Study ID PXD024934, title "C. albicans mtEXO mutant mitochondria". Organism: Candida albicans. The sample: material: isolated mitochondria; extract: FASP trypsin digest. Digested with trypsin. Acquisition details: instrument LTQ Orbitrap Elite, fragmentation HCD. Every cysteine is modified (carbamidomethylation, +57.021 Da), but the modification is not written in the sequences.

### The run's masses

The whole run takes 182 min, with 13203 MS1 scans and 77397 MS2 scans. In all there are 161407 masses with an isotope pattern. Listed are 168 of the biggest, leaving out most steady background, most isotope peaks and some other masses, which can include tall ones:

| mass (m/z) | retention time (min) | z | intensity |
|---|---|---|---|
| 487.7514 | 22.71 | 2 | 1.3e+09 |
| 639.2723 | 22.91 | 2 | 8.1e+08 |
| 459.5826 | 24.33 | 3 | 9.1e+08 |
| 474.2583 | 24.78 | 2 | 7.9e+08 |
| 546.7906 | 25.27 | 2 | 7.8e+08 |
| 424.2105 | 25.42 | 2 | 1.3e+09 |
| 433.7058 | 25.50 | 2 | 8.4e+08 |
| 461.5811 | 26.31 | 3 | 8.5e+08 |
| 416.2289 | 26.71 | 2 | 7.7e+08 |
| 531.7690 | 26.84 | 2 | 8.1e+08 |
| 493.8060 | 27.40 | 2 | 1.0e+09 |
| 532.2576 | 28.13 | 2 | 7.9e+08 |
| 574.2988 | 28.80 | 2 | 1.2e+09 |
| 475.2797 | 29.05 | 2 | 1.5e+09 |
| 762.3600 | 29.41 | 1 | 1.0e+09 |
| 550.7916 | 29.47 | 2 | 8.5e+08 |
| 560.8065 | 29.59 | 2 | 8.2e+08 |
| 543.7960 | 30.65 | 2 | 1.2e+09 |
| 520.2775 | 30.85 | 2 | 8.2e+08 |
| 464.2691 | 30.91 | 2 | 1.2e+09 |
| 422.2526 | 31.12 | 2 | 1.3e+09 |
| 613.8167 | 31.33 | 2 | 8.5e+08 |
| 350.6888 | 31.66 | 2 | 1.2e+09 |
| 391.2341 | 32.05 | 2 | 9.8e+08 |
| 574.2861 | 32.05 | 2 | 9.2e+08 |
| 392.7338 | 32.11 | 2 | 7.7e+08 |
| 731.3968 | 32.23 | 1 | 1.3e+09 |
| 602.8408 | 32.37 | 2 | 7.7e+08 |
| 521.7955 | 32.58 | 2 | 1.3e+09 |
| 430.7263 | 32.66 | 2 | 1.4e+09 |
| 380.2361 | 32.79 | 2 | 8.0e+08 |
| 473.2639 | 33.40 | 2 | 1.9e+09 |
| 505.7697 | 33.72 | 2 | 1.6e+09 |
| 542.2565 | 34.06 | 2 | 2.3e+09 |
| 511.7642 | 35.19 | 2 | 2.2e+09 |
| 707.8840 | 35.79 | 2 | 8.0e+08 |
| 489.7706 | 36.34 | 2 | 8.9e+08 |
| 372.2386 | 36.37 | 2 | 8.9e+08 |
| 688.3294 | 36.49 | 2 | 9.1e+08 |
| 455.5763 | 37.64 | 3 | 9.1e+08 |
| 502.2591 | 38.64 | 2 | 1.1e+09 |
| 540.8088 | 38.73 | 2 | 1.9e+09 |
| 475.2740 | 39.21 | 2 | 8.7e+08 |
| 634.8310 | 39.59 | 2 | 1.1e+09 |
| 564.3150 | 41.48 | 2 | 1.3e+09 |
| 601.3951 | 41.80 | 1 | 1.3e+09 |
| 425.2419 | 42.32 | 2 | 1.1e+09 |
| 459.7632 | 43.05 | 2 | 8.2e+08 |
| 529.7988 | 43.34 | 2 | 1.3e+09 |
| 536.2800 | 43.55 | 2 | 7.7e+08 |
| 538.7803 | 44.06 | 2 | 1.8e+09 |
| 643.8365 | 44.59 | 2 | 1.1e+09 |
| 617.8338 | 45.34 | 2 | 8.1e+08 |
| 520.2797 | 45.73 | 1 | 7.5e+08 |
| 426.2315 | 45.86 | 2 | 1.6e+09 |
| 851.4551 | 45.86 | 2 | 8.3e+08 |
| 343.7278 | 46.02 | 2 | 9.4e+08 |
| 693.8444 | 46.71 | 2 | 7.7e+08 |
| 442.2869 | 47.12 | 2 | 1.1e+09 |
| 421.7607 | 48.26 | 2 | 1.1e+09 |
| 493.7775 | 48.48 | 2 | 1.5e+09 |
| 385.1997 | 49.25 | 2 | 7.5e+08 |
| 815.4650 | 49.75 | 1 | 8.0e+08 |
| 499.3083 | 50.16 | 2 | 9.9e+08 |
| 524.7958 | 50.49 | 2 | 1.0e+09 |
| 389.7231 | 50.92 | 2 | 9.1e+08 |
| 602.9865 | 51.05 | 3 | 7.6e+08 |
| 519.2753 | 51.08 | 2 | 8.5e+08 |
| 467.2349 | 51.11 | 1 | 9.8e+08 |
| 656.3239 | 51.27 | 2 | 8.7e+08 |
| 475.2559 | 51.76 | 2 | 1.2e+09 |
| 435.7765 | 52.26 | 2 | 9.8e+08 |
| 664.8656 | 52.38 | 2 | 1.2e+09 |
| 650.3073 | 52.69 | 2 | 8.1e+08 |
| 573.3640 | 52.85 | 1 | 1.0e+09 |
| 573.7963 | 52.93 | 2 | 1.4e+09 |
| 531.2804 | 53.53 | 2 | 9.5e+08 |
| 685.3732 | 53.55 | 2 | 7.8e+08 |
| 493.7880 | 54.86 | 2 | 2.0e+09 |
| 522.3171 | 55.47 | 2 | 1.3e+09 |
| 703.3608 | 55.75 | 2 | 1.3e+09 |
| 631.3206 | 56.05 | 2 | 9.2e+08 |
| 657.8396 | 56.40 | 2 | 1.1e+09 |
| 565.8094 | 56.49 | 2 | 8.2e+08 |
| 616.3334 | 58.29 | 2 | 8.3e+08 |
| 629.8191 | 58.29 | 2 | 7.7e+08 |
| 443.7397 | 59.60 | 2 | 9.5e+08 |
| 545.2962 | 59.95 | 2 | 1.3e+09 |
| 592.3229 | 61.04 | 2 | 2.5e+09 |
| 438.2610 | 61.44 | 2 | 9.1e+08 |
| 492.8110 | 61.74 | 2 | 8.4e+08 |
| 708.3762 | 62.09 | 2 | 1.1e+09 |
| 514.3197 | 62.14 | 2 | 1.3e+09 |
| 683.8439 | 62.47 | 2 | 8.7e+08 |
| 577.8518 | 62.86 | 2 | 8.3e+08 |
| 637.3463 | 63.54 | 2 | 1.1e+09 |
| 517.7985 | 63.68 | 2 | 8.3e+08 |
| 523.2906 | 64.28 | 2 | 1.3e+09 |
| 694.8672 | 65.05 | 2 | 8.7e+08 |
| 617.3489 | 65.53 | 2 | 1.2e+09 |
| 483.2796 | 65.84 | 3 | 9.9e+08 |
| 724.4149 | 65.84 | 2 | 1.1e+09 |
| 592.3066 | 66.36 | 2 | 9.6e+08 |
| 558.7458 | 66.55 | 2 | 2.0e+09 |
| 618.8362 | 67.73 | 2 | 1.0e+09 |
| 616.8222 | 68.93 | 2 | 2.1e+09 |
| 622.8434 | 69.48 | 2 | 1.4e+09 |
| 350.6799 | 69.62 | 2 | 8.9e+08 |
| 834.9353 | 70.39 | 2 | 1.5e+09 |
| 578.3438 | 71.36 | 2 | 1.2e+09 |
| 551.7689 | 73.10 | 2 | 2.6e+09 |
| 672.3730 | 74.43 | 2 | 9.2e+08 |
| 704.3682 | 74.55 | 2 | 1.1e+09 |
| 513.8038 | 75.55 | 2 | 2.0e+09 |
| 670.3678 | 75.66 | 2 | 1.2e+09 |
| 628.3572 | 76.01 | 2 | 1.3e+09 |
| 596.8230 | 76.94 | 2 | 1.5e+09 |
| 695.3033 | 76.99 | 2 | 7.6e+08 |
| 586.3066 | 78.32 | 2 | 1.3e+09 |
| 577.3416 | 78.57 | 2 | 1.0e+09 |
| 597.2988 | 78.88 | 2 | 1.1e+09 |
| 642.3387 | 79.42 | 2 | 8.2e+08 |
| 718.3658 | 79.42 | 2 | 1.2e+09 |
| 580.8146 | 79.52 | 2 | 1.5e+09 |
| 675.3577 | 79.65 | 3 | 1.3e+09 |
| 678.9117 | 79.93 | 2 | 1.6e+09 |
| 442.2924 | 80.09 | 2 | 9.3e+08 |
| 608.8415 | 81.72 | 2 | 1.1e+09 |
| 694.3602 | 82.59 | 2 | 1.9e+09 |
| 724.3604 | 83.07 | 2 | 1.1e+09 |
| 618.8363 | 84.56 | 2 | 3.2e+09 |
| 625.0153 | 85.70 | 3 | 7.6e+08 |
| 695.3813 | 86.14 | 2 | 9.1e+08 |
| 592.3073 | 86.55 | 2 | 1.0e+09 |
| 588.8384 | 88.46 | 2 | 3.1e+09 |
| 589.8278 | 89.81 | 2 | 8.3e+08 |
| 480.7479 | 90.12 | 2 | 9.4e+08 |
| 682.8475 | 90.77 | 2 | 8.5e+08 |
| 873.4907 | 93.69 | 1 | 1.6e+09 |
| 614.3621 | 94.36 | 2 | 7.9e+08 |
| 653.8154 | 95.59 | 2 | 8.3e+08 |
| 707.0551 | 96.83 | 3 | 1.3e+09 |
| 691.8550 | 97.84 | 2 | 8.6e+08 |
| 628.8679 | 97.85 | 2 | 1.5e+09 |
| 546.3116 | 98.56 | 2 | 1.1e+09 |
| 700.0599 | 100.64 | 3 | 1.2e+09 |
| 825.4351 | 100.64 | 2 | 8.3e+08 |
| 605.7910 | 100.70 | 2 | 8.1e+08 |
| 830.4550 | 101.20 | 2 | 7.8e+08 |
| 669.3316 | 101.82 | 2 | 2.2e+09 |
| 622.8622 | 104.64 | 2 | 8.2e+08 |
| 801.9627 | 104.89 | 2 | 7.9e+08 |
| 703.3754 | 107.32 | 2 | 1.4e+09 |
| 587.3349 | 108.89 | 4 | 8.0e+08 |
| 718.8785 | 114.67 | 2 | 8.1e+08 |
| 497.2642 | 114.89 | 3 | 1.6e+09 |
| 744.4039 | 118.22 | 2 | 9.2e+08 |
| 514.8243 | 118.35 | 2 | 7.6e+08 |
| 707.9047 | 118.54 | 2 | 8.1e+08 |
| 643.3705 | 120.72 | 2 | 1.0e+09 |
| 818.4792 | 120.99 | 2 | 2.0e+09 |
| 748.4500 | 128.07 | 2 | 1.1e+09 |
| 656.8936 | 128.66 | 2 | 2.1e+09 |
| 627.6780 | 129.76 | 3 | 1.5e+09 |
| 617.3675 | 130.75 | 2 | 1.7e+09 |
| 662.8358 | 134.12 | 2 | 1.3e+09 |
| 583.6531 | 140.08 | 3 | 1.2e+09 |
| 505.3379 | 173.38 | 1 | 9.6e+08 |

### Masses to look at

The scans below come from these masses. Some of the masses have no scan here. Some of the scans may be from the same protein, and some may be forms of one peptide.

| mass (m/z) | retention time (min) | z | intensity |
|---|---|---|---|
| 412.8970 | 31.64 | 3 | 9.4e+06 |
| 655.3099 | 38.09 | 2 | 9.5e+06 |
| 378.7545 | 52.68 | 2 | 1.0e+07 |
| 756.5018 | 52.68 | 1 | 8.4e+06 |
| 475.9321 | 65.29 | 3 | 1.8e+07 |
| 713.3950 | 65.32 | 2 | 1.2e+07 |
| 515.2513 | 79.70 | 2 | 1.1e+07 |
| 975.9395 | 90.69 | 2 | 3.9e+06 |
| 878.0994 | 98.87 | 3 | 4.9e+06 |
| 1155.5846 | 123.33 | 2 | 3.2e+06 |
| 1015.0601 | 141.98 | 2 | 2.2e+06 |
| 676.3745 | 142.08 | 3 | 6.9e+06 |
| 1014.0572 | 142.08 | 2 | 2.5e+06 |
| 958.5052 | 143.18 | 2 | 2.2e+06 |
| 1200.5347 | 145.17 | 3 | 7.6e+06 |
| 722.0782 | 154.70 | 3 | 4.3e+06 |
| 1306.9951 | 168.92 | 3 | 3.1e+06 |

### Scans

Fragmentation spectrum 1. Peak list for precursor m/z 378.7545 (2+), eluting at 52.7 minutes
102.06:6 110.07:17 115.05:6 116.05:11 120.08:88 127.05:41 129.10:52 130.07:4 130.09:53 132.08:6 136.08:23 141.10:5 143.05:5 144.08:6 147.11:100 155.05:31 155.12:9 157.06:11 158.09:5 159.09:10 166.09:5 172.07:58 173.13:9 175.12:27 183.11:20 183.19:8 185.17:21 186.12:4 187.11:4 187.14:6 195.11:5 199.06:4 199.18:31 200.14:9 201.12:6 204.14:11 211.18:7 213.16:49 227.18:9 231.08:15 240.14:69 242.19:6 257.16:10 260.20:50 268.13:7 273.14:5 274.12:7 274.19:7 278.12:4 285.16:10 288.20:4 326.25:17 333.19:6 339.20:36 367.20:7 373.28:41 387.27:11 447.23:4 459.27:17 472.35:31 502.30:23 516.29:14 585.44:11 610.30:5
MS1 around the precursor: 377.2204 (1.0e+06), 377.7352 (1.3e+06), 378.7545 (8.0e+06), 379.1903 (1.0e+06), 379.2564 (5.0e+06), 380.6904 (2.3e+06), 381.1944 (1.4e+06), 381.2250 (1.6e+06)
Identified fragments: 147.11 is y1 +K | 260.20 is y2 +I | 373.28 is y3 +L | 472.35 is y4 +V | 585.44 is y5 +I | 172.07 is b2 +GN | 285.16 is b3 +I | 129.10 is y1-H2O | 130.09 is y1-NH3 | 242.19 is y2-H2O | 155.05 is b2-NH3 | 268.13 is b3-NH3 | 367.20 is b4-NH3 | 144.08 is a2 | 257.16 is a3 | 326.25 is int(IVL)
Match: GNIVLIK
P(correct): 0.99
Not ruled out: none

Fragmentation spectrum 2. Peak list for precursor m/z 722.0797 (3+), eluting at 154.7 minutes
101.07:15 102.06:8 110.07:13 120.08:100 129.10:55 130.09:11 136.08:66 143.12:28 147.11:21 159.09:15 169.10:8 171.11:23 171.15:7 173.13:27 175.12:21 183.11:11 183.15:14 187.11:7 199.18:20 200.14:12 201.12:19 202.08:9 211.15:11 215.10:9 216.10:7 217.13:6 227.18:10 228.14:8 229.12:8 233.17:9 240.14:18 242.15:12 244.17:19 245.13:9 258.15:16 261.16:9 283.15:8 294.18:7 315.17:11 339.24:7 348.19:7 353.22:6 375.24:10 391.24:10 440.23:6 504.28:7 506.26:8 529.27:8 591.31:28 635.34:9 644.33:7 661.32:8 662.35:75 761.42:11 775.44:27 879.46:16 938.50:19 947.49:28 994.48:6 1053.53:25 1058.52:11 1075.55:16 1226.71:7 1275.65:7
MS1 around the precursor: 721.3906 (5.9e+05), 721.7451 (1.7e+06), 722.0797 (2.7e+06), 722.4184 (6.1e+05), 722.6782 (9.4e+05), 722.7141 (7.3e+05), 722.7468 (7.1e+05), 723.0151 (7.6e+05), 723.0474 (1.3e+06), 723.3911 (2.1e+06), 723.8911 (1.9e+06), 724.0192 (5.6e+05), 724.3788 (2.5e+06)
Identified fragments: 175.12 is y1 +R | 375.24 is y3 +SI | 504.28 is y4 +E | 591.31 is y5 +S | 662.35 is y6 +A | 775.44 is y7 +L | 938.50 is y8 +Y | 1053.53 is y9 +D | 227.18 is b2 +II | 199.18 is a2 | 339.24 is int(IKP) | 661.32 is int(PSTFLD) | 102.06 is imm E | 120.08 is imm F | 136.08 is imm Y
Match: IIKPLPSTFLDYLASESIR via the M+1 peak
P(correct): 0.99
Not ruled out: none

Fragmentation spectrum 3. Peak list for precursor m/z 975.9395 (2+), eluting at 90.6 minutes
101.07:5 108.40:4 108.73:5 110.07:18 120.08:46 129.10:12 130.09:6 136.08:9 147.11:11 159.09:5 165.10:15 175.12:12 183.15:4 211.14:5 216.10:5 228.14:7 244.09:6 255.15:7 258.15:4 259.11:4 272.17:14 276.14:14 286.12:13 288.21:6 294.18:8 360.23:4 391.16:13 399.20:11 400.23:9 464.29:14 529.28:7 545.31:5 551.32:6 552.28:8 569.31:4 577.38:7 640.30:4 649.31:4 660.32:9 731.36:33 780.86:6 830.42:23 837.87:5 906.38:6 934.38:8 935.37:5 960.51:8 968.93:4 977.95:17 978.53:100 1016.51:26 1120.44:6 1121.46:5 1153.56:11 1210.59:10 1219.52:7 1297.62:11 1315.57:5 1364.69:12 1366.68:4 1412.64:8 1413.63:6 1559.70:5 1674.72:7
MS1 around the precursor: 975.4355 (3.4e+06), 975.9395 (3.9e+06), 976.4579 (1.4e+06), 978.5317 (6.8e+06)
Identified fragments: 175.12 is y1 +R | 272.17 is y2 +P | 400.23 is y3 +Q | 529.28 is y4 +E | 660.32 is y5 +M | 731.36 is y6 +A | 830.42 is y7 +V | 1016.51 is y8 +W | 1153.56 is y9 +H | 1210.59 is y10 +G | 1297.62 is y11 +S | 649.31 is y11(2+) | 1412.64 is y12 +D | 1559.70 is y13 +F | 1674.72 is y14 +D | 837.87 is y14(2+) | 276.14 is b2 +FQ | 391.16 is b3 +D | 934.38 is b8 | 1120.44 is b9 +W | 1219.52 is b10 +V | 255.15 is y2-NH3 | 640.30 is y11-H2O(2+) | 259.11 is b2-NH3 | 906.38 is a8 | 216.10 is int(QD-CO) | 244.09 is int(QD) | 101.07 is imm Q | 110.07 is imm H | 120.08 is imm F | 159.09 is imm W
Match: FQDFDSGHWVAMEQPR via the M+1 peak
P(correct): 0.99
Not ruled out: none

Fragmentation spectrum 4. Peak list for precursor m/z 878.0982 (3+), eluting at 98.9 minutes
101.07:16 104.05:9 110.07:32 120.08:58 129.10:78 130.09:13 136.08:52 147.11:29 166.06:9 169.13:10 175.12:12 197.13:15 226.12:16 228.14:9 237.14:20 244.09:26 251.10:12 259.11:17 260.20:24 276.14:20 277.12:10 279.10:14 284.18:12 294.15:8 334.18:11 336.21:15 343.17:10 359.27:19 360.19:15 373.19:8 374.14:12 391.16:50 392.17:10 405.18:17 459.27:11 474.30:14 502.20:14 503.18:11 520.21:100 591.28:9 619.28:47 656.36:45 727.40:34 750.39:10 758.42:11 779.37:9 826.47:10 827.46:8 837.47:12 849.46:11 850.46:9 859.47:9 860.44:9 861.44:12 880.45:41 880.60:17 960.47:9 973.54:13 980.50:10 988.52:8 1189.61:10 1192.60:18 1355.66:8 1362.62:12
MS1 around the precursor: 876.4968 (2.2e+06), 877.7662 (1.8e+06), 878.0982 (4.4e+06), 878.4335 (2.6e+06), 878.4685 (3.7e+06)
Identified fragments: 147.11 is y1 +K | 284.18 is y2 +H | 656.36 is y5 +PQF | 727.40 is y6 +A | 826.47 is y7 +V | 973.54 is y8 +F | 1189.61 is y10 +SE | 750.39 is b6 | 849.46 is b7 +V | 980.50 is b8 +M | 129.10 is y1-H2O | 130.09 is y1-NH3 | 373.19 is b3-H2O | 360.19 is int(PVY) | 459.27 is int(PVYV) | 101.07 is imm Q | 104.05 is imm M | 110.07 is imm H | 120.08 is imm F | 136.08 is imm Y
Match: FDKPVYVMYGNQSEFVAPQFHK via the M+1 peak
P(correct): 0.80
Not ruled out: FDKPVYVMYGN[Deamidated]QSEFVAPQFHK, probability 0.10
A deamidated peptide is hard to tell from a heavier isotope of the unmodified one.

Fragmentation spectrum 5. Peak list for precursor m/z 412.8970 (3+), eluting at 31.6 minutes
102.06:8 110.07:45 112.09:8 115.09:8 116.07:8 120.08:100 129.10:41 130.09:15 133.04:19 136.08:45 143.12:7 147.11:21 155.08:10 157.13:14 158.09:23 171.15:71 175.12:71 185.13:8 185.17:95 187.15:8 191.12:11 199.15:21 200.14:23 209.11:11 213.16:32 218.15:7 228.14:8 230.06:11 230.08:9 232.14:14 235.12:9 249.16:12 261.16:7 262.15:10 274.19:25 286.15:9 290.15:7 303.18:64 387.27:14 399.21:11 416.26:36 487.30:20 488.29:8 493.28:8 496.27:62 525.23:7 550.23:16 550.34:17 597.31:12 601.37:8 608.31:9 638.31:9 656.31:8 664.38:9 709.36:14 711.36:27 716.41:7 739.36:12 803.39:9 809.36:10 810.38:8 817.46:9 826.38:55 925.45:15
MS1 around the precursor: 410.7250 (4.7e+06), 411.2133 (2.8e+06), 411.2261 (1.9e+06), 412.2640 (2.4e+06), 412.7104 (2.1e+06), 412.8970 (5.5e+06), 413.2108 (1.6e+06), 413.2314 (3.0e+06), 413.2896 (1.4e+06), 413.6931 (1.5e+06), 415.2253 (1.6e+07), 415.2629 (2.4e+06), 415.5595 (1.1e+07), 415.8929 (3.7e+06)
Identified fragments: 175.12 is y1 +R | 262.15 is y2 +S | 399.21 is y3 +H | 496.27 is y4 +P | 597.31 is y5 +T | 711.36 is y6 +N | 826.38 is y7 +D | 925.45 is y8 +V | 213.16 is b2 +LV | 158.09 is y1-NH3 | 290.15 is y5-H2O(2+) | 809.36 is y7-NH3 | 185.17 is a2 | 110.07 is imm H | 112.09 is imm R-NH3
Match: LVVVDNTPHSR
P(correct): 0.99
Not ruled out: none

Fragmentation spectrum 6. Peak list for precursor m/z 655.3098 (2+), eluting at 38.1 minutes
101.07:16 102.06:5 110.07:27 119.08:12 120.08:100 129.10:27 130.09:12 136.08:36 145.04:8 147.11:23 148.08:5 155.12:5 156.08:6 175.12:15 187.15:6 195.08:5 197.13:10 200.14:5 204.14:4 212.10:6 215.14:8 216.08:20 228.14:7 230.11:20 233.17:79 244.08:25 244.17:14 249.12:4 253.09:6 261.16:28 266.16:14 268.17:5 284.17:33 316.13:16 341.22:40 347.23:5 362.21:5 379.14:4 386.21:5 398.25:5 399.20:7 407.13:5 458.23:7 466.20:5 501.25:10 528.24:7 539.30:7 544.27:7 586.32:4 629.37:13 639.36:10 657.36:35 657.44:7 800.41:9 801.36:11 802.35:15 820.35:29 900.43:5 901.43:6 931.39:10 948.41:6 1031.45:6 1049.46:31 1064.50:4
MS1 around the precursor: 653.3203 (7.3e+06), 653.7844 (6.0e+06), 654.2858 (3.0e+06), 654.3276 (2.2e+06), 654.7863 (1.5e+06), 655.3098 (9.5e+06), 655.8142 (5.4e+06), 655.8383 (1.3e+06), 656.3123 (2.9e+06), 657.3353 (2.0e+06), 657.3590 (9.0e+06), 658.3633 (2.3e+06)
Identified fragments: 147.11 is y1 +K | 284.17 is y2 +H | 399.20 is y3 +D | 528.24 is y4 +E | 820.35 is y6 +YE | 948.41 is y7 +Q | 1049.46 is y8 +T | 261.16 is b2 +FL | 362.21 is b3 +T | 129.10 is y1-H2O | 130.09 is y1-NH3 | 266.16 is y2-H2O | 931.39 is y7-NH3 | 466.20 is y7-NH3(2+) | 1031.45 is y8-H2O | 233.17 is a2 | 187.15 is int(LT-CO) | 197.13 is int(LT-H2O) | 212.10 is int(TQ-H2O) | 215.14 is int(LT) | 230.11 is int(TQ) | 253.09 is int(DH) | 101.07 is imm Q | 102.06 is imm E | 110.07 is imm H | 120.08 is imm F | 136.08 is imm Y
Match: FLTQYEEDHK
P(correct): 0.99
Not ruled out: none

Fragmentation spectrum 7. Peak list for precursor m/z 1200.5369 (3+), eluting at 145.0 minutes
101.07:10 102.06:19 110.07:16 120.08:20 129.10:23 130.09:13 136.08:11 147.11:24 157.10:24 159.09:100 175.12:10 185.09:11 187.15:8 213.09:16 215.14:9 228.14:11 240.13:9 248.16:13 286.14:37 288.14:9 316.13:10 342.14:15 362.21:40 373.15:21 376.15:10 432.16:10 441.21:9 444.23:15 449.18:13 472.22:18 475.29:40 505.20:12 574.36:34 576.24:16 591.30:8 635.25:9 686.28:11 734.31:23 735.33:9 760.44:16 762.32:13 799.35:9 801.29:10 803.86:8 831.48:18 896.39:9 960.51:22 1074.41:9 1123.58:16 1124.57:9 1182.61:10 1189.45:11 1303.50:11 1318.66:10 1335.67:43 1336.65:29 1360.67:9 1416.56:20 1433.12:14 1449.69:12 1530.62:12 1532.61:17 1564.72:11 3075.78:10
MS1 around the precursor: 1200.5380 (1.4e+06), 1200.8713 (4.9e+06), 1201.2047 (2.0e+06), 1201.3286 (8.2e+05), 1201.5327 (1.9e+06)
Identified fragments: 147.11 is y1 +K | 248.16 is y2 +T | 362.21 is y3 +N | 475.29 is y4 +I | 574.36 is y5 +V | 760.44 is y6 +W | 831.48 is y7 +A | 960.51 is y8 +E | 1123.58 is y9 +Y | 1335.67 is y11 +PD | 1449.69 is y12 +N | 1564.72 is y13 +D | 1433.12 is y23(2+) | 157.10 is b2 +VG | 286.14 is b3 +E | 472.22 is b4 +W | 734.31 is b6 +FD | 130.09 is y1-NH3 | 1318.66 is y11-NH3 | 129.10 is a2 | 444.23 is a4 | 185.09 is int(DP-CO) | 213.09 is int(DP) | 228.14 is int(NL) | 288.14 is int(EW-CO) | 316.13 is int(EW) | 373.15 is int(GEW) | 376.15 is int(PDY) | 449.18 is int(WFD) | 686.28 is int(PCYHQ) | 762.32 is int(PDYEAW) | 101.07 is imm Q | 102.06 is imm E | 110.07 is imm H | 120.08 is imm F | 136.08 is imm Y | 159.09 is imm W
Match: VGEWFDPCYHQLCDNLDNPDYEAWVINTK via the M+1 peak
P(correct): 0.98
Not ruled out: none

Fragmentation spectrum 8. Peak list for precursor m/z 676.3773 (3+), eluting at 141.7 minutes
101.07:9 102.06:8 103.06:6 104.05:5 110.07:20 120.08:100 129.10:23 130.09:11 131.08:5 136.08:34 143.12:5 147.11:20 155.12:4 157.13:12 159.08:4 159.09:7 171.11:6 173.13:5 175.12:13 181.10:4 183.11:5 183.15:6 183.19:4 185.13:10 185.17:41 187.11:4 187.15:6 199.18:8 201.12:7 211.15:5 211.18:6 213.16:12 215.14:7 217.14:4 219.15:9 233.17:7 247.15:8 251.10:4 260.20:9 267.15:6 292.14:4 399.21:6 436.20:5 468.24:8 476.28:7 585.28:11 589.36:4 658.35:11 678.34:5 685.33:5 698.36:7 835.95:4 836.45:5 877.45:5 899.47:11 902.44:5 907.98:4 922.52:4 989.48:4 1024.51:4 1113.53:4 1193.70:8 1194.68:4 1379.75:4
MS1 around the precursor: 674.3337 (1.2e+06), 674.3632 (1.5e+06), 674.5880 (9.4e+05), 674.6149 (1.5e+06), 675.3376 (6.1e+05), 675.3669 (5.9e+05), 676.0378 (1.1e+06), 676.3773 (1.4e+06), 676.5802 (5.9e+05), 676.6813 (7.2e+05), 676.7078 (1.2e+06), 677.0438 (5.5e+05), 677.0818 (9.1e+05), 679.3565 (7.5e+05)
Identified fragments: 147.11 is y1 +K | 260.20 is y2 +I | 476.28 is y4 +SE | 589.36 is y5 +I | 922.52 is y8 +GYI | 1193.70 is y11 +GTI | 1379.75 is y12 +W | 835.95 is y15(2+) +PGH | 907.98 is y17(2+) +GS | 213.16 is b2 +VI | 129.10 is y1-H2O | 130.09 is y1-NH3 | 899.47 is y17-NH3(2+) | 185.17 is a2 | 292.14 is int(PGH) | 102.06 is imm E | 110.07 is imm H | 136.08 is imm Y | 159.09 is imm W | 836.45 is y15(2+) M+1
Match: VIGSPGHWGTIGYIISEIK
P(correct): 0.90
Not ruled out: none

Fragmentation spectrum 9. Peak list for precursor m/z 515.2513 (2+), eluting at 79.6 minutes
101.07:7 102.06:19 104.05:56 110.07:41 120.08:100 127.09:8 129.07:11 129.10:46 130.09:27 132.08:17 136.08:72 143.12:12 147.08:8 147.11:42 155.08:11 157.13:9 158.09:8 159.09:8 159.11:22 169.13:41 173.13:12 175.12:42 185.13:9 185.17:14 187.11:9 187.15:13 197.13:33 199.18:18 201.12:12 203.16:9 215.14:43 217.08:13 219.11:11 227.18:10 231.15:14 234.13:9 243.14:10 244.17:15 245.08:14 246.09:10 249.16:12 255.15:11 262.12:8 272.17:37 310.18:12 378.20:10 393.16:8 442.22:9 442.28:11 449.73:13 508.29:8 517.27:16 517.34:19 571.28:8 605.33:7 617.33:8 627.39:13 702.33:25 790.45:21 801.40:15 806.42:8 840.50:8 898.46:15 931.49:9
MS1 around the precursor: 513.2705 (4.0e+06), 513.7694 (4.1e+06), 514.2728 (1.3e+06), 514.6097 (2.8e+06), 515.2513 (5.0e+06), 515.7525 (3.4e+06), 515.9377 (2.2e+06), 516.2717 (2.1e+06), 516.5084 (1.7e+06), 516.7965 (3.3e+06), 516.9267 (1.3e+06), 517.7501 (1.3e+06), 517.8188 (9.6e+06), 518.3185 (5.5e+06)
Identified fragments: 147.11 is y1 +K | 310.18 is y2 +Y | 702.33 is y5 +MNF | 801.40 is y6 +V | 898.46 is y7 +P | 449.73 is y7(2+) | 129.10 is y1-H2O | 130.09 is y1-NH3 | 393.16 is int(MNF) | 442.22 is int(PVMN) | 104.05 is imm M | 120.08 is imm F | 136.08 is imm Y
Match: MPVMNFYK
P(correct): 0.99
Not ruled out: none

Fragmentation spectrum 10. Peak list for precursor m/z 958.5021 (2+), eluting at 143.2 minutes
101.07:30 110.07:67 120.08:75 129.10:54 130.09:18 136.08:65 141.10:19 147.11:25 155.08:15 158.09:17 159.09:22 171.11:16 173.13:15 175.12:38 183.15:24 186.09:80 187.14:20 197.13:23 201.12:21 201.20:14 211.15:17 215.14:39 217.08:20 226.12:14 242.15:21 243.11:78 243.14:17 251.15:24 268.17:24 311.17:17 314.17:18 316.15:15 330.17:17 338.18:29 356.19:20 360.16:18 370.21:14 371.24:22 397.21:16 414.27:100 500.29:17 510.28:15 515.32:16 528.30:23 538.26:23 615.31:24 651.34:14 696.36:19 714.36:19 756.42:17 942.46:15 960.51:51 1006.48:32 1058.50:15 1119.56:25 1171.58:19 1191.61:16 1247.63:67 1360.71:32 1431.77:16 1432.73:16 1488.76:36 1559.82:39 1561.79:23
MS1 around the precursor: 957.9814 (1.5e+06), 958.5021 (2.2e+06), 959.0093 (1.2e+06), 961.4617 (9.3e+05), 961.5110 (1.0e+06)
Identified fragments: 175.12 is y1 +R | 371.24 is y3 +PV | 500.29 is y4 +E | 615.31 is y5 +D | 1006.48 is y8 +IYD | 1119.56 is y9 +I | 1247.63 is y11 +GA | 1360.71 is y12 +L | 1431.77 is y13 +A | 1488.76 is y14 +G | 1559.82 is y15 +A | 186.09 is b2 +NA | 243.11 is b3 +G | 356.19 is b4 +I | 338.18 is b4-H2O | 538.26 is b7-NH3 | 651.34 is b8-NH3 | 158.09 is a2 | 242.15 is int(AGI) | 136.08 is imm Y
Match: NAGIAGALGAIIYDDEPVR via the M+1 peak
P(correct): 0.99
Not ruled out: none

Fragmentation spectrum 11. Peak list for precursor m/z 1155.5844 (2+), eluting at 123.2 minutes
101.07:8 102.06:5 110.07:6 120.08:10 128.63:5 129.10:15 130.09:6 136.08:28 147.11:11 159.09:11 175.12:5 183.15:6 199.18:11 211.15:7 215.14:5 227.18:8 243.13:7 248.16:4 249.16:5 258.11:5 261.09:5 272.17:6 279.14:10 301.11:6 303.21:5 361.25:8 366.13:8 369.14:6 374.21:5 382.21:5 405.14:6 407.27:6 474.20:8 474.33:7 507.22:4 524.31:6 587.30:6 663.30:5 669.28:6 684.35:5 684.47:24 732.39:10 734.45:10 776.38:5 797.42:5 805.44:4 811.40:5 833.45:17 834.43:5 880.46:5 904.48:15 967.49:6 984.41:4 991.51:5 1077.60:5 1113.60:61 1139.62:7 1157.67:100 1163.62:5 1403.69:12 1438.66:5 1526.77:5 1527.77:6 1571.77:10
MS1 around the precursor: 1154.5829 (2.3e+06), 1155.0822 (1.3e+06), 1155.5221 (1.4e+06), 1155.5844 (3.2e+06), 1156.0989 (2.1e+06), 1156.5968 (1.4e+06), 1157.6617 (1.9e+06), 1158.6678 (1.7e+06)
Identified fragments: 147.11 is y1 +K | 303.21 is y3 +GV | 732.39 is y8 | 1113.60 is y13 | 1527.77 is y17 | 366.13 is b3 +SDY | 129.10 is y1-H2O | 130.09 is y1-NH3 | 258.11 is int(GAE) | 382.21 is int(PGGGI) | 102.06 is imm E | 120.08 is imm F | 136.08 is imm Y
Match: SDYVGFIEN[Deamidated]GIPGGGIATGAEGVK via the M+1 peak
P(correct): 0.60
Not ruled out: SDYVGFIENGIPGGGIATGAEGVK via the M+2 peak, probability 0.25
A deamidated peptide is hard to tell from a heavier isotope of the unmodified one.

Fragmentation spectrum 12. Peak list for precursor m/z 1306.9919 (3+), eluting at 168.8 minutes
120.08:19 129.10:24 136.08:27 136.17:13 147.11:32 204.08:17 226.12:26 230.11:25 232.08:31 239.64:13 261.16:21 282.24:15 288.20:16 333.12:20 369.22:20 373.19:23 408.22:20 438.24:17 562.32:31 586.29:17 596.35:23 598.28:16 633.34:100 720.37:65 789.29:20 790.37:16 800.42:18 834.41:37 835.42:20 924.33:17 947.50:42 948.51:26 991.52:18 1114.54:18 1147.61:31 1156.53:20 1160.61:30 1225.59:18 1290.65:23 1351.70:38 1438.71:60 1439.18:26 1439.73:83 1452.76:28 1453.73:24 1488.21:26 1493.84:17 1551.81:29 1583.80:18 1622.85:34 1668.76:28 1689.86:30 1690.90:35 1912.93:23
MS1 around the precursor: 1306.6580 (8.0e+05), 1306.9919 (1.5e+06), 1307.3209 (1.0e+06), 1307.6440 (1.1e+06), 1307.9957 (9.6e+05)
Identified fragments: none made
Match: not identified

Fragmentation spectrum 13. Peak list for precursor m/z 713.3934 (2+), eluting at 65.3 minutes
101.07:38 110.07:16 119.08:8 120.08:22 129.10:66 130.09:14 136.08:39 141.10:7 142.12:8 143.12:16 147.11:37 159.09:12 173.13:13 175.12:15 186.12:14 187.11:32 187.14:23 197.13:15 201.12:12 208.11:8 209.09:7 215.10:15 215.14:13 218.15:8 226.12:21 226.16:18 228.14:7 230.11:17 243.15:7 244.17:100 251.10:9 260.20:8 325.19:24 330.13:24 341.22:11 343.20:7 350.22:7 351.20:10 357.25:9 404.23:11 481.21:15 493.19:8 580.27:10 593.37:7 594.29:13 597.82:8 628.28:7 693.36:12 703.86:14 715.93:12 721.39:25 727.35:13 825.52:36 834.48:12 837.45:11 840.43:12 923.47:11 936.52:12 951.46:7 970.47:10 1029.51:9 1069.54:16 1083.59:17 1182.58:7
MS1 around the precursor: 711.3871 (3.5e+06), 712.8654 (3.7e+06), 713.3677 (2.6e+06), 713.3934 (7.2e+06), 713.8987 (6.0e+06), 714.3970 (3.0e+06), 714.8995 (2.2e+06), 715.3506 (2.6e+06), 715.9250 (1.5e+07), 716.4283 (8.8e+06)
Identified fragments: 147.11 is y1 +K | 244.17 is y2 +P | 357.25 is y3 +I | 837.45 is y7 | 936.52 is y8 +V | 1083.59 is y9 +F | 215.14 is b2 +IT | 343.20 is b3 +Q | 970.47 is b8 | 1069.54 is b9 +V | 129.10 is y1-H2O | 130.09 is y1-NH3 | 226.16 is y2-H2O | 597.82 is y10-NH3(2+) | 197.13 is b2-H2O | 325.19 is b3-H2O | 187.14 is a2 | 350.22 is int(HVI) | 481.21 is int(VEDH) | 101.07 is imm Q | 110.07 is imm H | 120.08 is imm F
Match: ITQFVEDHVIPK
P(correct): 0.99
Not ruled out: none

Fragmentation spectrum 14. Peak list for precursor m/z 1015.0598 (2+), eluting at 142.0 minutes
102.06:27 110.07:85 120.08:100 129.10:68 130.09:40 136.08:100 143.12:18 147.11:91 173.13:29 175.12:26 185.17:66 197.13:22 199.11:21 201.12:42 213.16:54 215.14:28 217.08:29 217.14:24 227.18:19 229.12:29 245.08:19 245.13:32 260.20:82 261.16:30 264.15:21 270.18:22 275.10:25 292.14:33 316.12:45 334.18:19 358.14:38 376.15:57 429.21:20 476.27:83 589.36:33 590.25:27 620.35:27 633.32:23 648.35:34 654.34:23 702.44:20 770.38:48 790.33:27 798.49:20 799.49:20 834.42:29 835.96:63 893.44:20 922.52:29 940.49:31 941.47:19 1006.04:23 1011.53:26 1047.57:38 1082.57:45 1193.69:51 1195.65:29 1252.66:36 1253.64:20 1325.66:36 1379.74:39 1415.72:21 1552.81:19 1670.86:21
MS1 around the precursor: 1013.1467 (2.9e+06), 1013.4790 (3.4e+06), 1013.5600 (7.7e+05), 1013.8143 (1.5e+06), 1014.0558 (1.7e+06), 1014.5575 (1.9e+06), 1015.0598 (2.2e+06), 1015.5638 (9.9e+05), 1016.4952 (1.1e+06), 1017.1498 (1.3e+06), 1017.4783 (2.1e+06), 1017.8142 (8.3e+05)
Identified fragments: 147.11 is y1 +K | 260.20 is y2 +I | 476.27 is y4 +SE | 589.36 is y5 +I | 702.44 is y6 +I | 922.52 is y8 +GY | 1193.69 is y11 +GTI | 1379.74 is y12 +W | 835.96 is y15(2+) +PGH | 213.16 is b2 +VI | 270.18 is b3 +G | 648.35 is b7 | 834.42 is b8 +W | 1325.66 is b13 | 129.10 is y1-H2O | 130.09 is y1-NH3 | 654.34 is b13-H2O(2+) | 185.17 is a2 | 620.35 is a7 | 173.13 is int(IS-CO) | 197.13 is int(TI-H2O) | 201.12 is int(IS) | 215.14 is int(TI) | 217.08 is int(SE) | 227.18 is int(II) | 292.14 is int(PGH) | 334.18 is int(IGY) | 102.06 is imm E | 110.07 is imm H | 136.08 is imm Y
Match: VIGSPGHWGTIGYIISEIK via the M+2 peak
P(correct): 0.99
Not ruled out: none

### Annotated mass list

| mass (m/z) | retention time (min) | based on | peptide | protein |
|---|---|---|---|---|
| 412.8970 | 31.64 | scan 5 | LVVVDNTPHSR | Hydrolase (Q5A0I7) |
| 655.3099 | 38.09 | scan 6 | FLTQYEEDHK | Hydrolase (Q5A0I7) |
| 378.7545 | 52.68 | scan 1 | GNIVLIK | APE3 |
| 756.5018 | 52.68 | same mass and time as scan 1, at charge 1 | GNIVLIK | APE3 |
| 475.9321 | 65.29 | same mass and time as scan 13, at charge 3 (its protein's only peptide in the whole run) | ITQFVEDHVIPK | CDC123 (rests on one peptide) |
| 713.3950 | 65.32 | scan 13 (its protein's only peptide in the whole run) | ITQFVEDHVIPK | CDC123 (rests on one peptide) |
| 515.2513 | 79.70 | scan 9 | MPVMNFYK | Hydrolase (Q5A0I7) |
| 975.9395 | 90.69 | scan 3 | FQDFDSGHWVAMEQPR via the M+1 peak | Hydrolase (Q5A0I7) |
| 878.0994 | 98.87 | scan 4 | FDKPVYVMYGNQSEFVAPQFHK via the M+1 peak (uncertain) | Hydrolase (Q5A0I7) |
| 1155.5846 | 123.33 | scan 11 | SDYVGFIEN[Deamidated]GIPGGGIATGAEGVK via the M+1 peak (uncertain) | APE3 |
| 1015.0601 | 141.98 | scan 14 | VIGSPGHWGTIGYIISEIK via the M+2 peak | APE3 |
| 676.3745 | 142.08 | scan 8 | VIGSPGHWGTIGYIISEIK | APE3 |
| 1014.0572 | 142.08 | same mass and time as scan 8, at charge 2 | VIGSPGHWGTIGYIISEIK | APE3 |
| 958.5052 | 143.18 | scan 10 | NAGIAGALGAIIYDDEPVR via the M+1 peak | APE3 |
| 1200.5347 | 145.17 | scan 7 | VGEWFDPCYHQLCDNLDNPDYEAWVINTK via the M+1 peak | APE3 |
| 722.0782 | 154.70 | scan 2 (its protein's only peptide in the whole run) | IIKPLPSTFLDYLASESIR via the M+1 peak | CDC123 (rests on one peptide) |
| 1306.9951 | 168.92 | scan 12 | unknown | - |

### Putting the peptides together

- Scans 1, 7, 8, 10, 11 and 14: 5 peptides of Peptide hydrolase (APE3, A0A1D8PI95). These scans cover residues 119-137, 210-216, 228-246, 441-464 and 476-504 of its 550 residues.
- Scans 2 and 13: 2 peptides of Translation initiation factor eIF2 assembly protein (CDC123, Q5AFX2). These scans cover residues 40-58 and 232-243 of its 345 residues.
- Scans 3, 4, 5, 6 and 9: 5 peptides of Hydrolase (CAALFM_C202820CA, Q5A0I7). These scans cover residues 162-172, 212-221, 252-259, 278-299 and 310-325 of its 353 residues.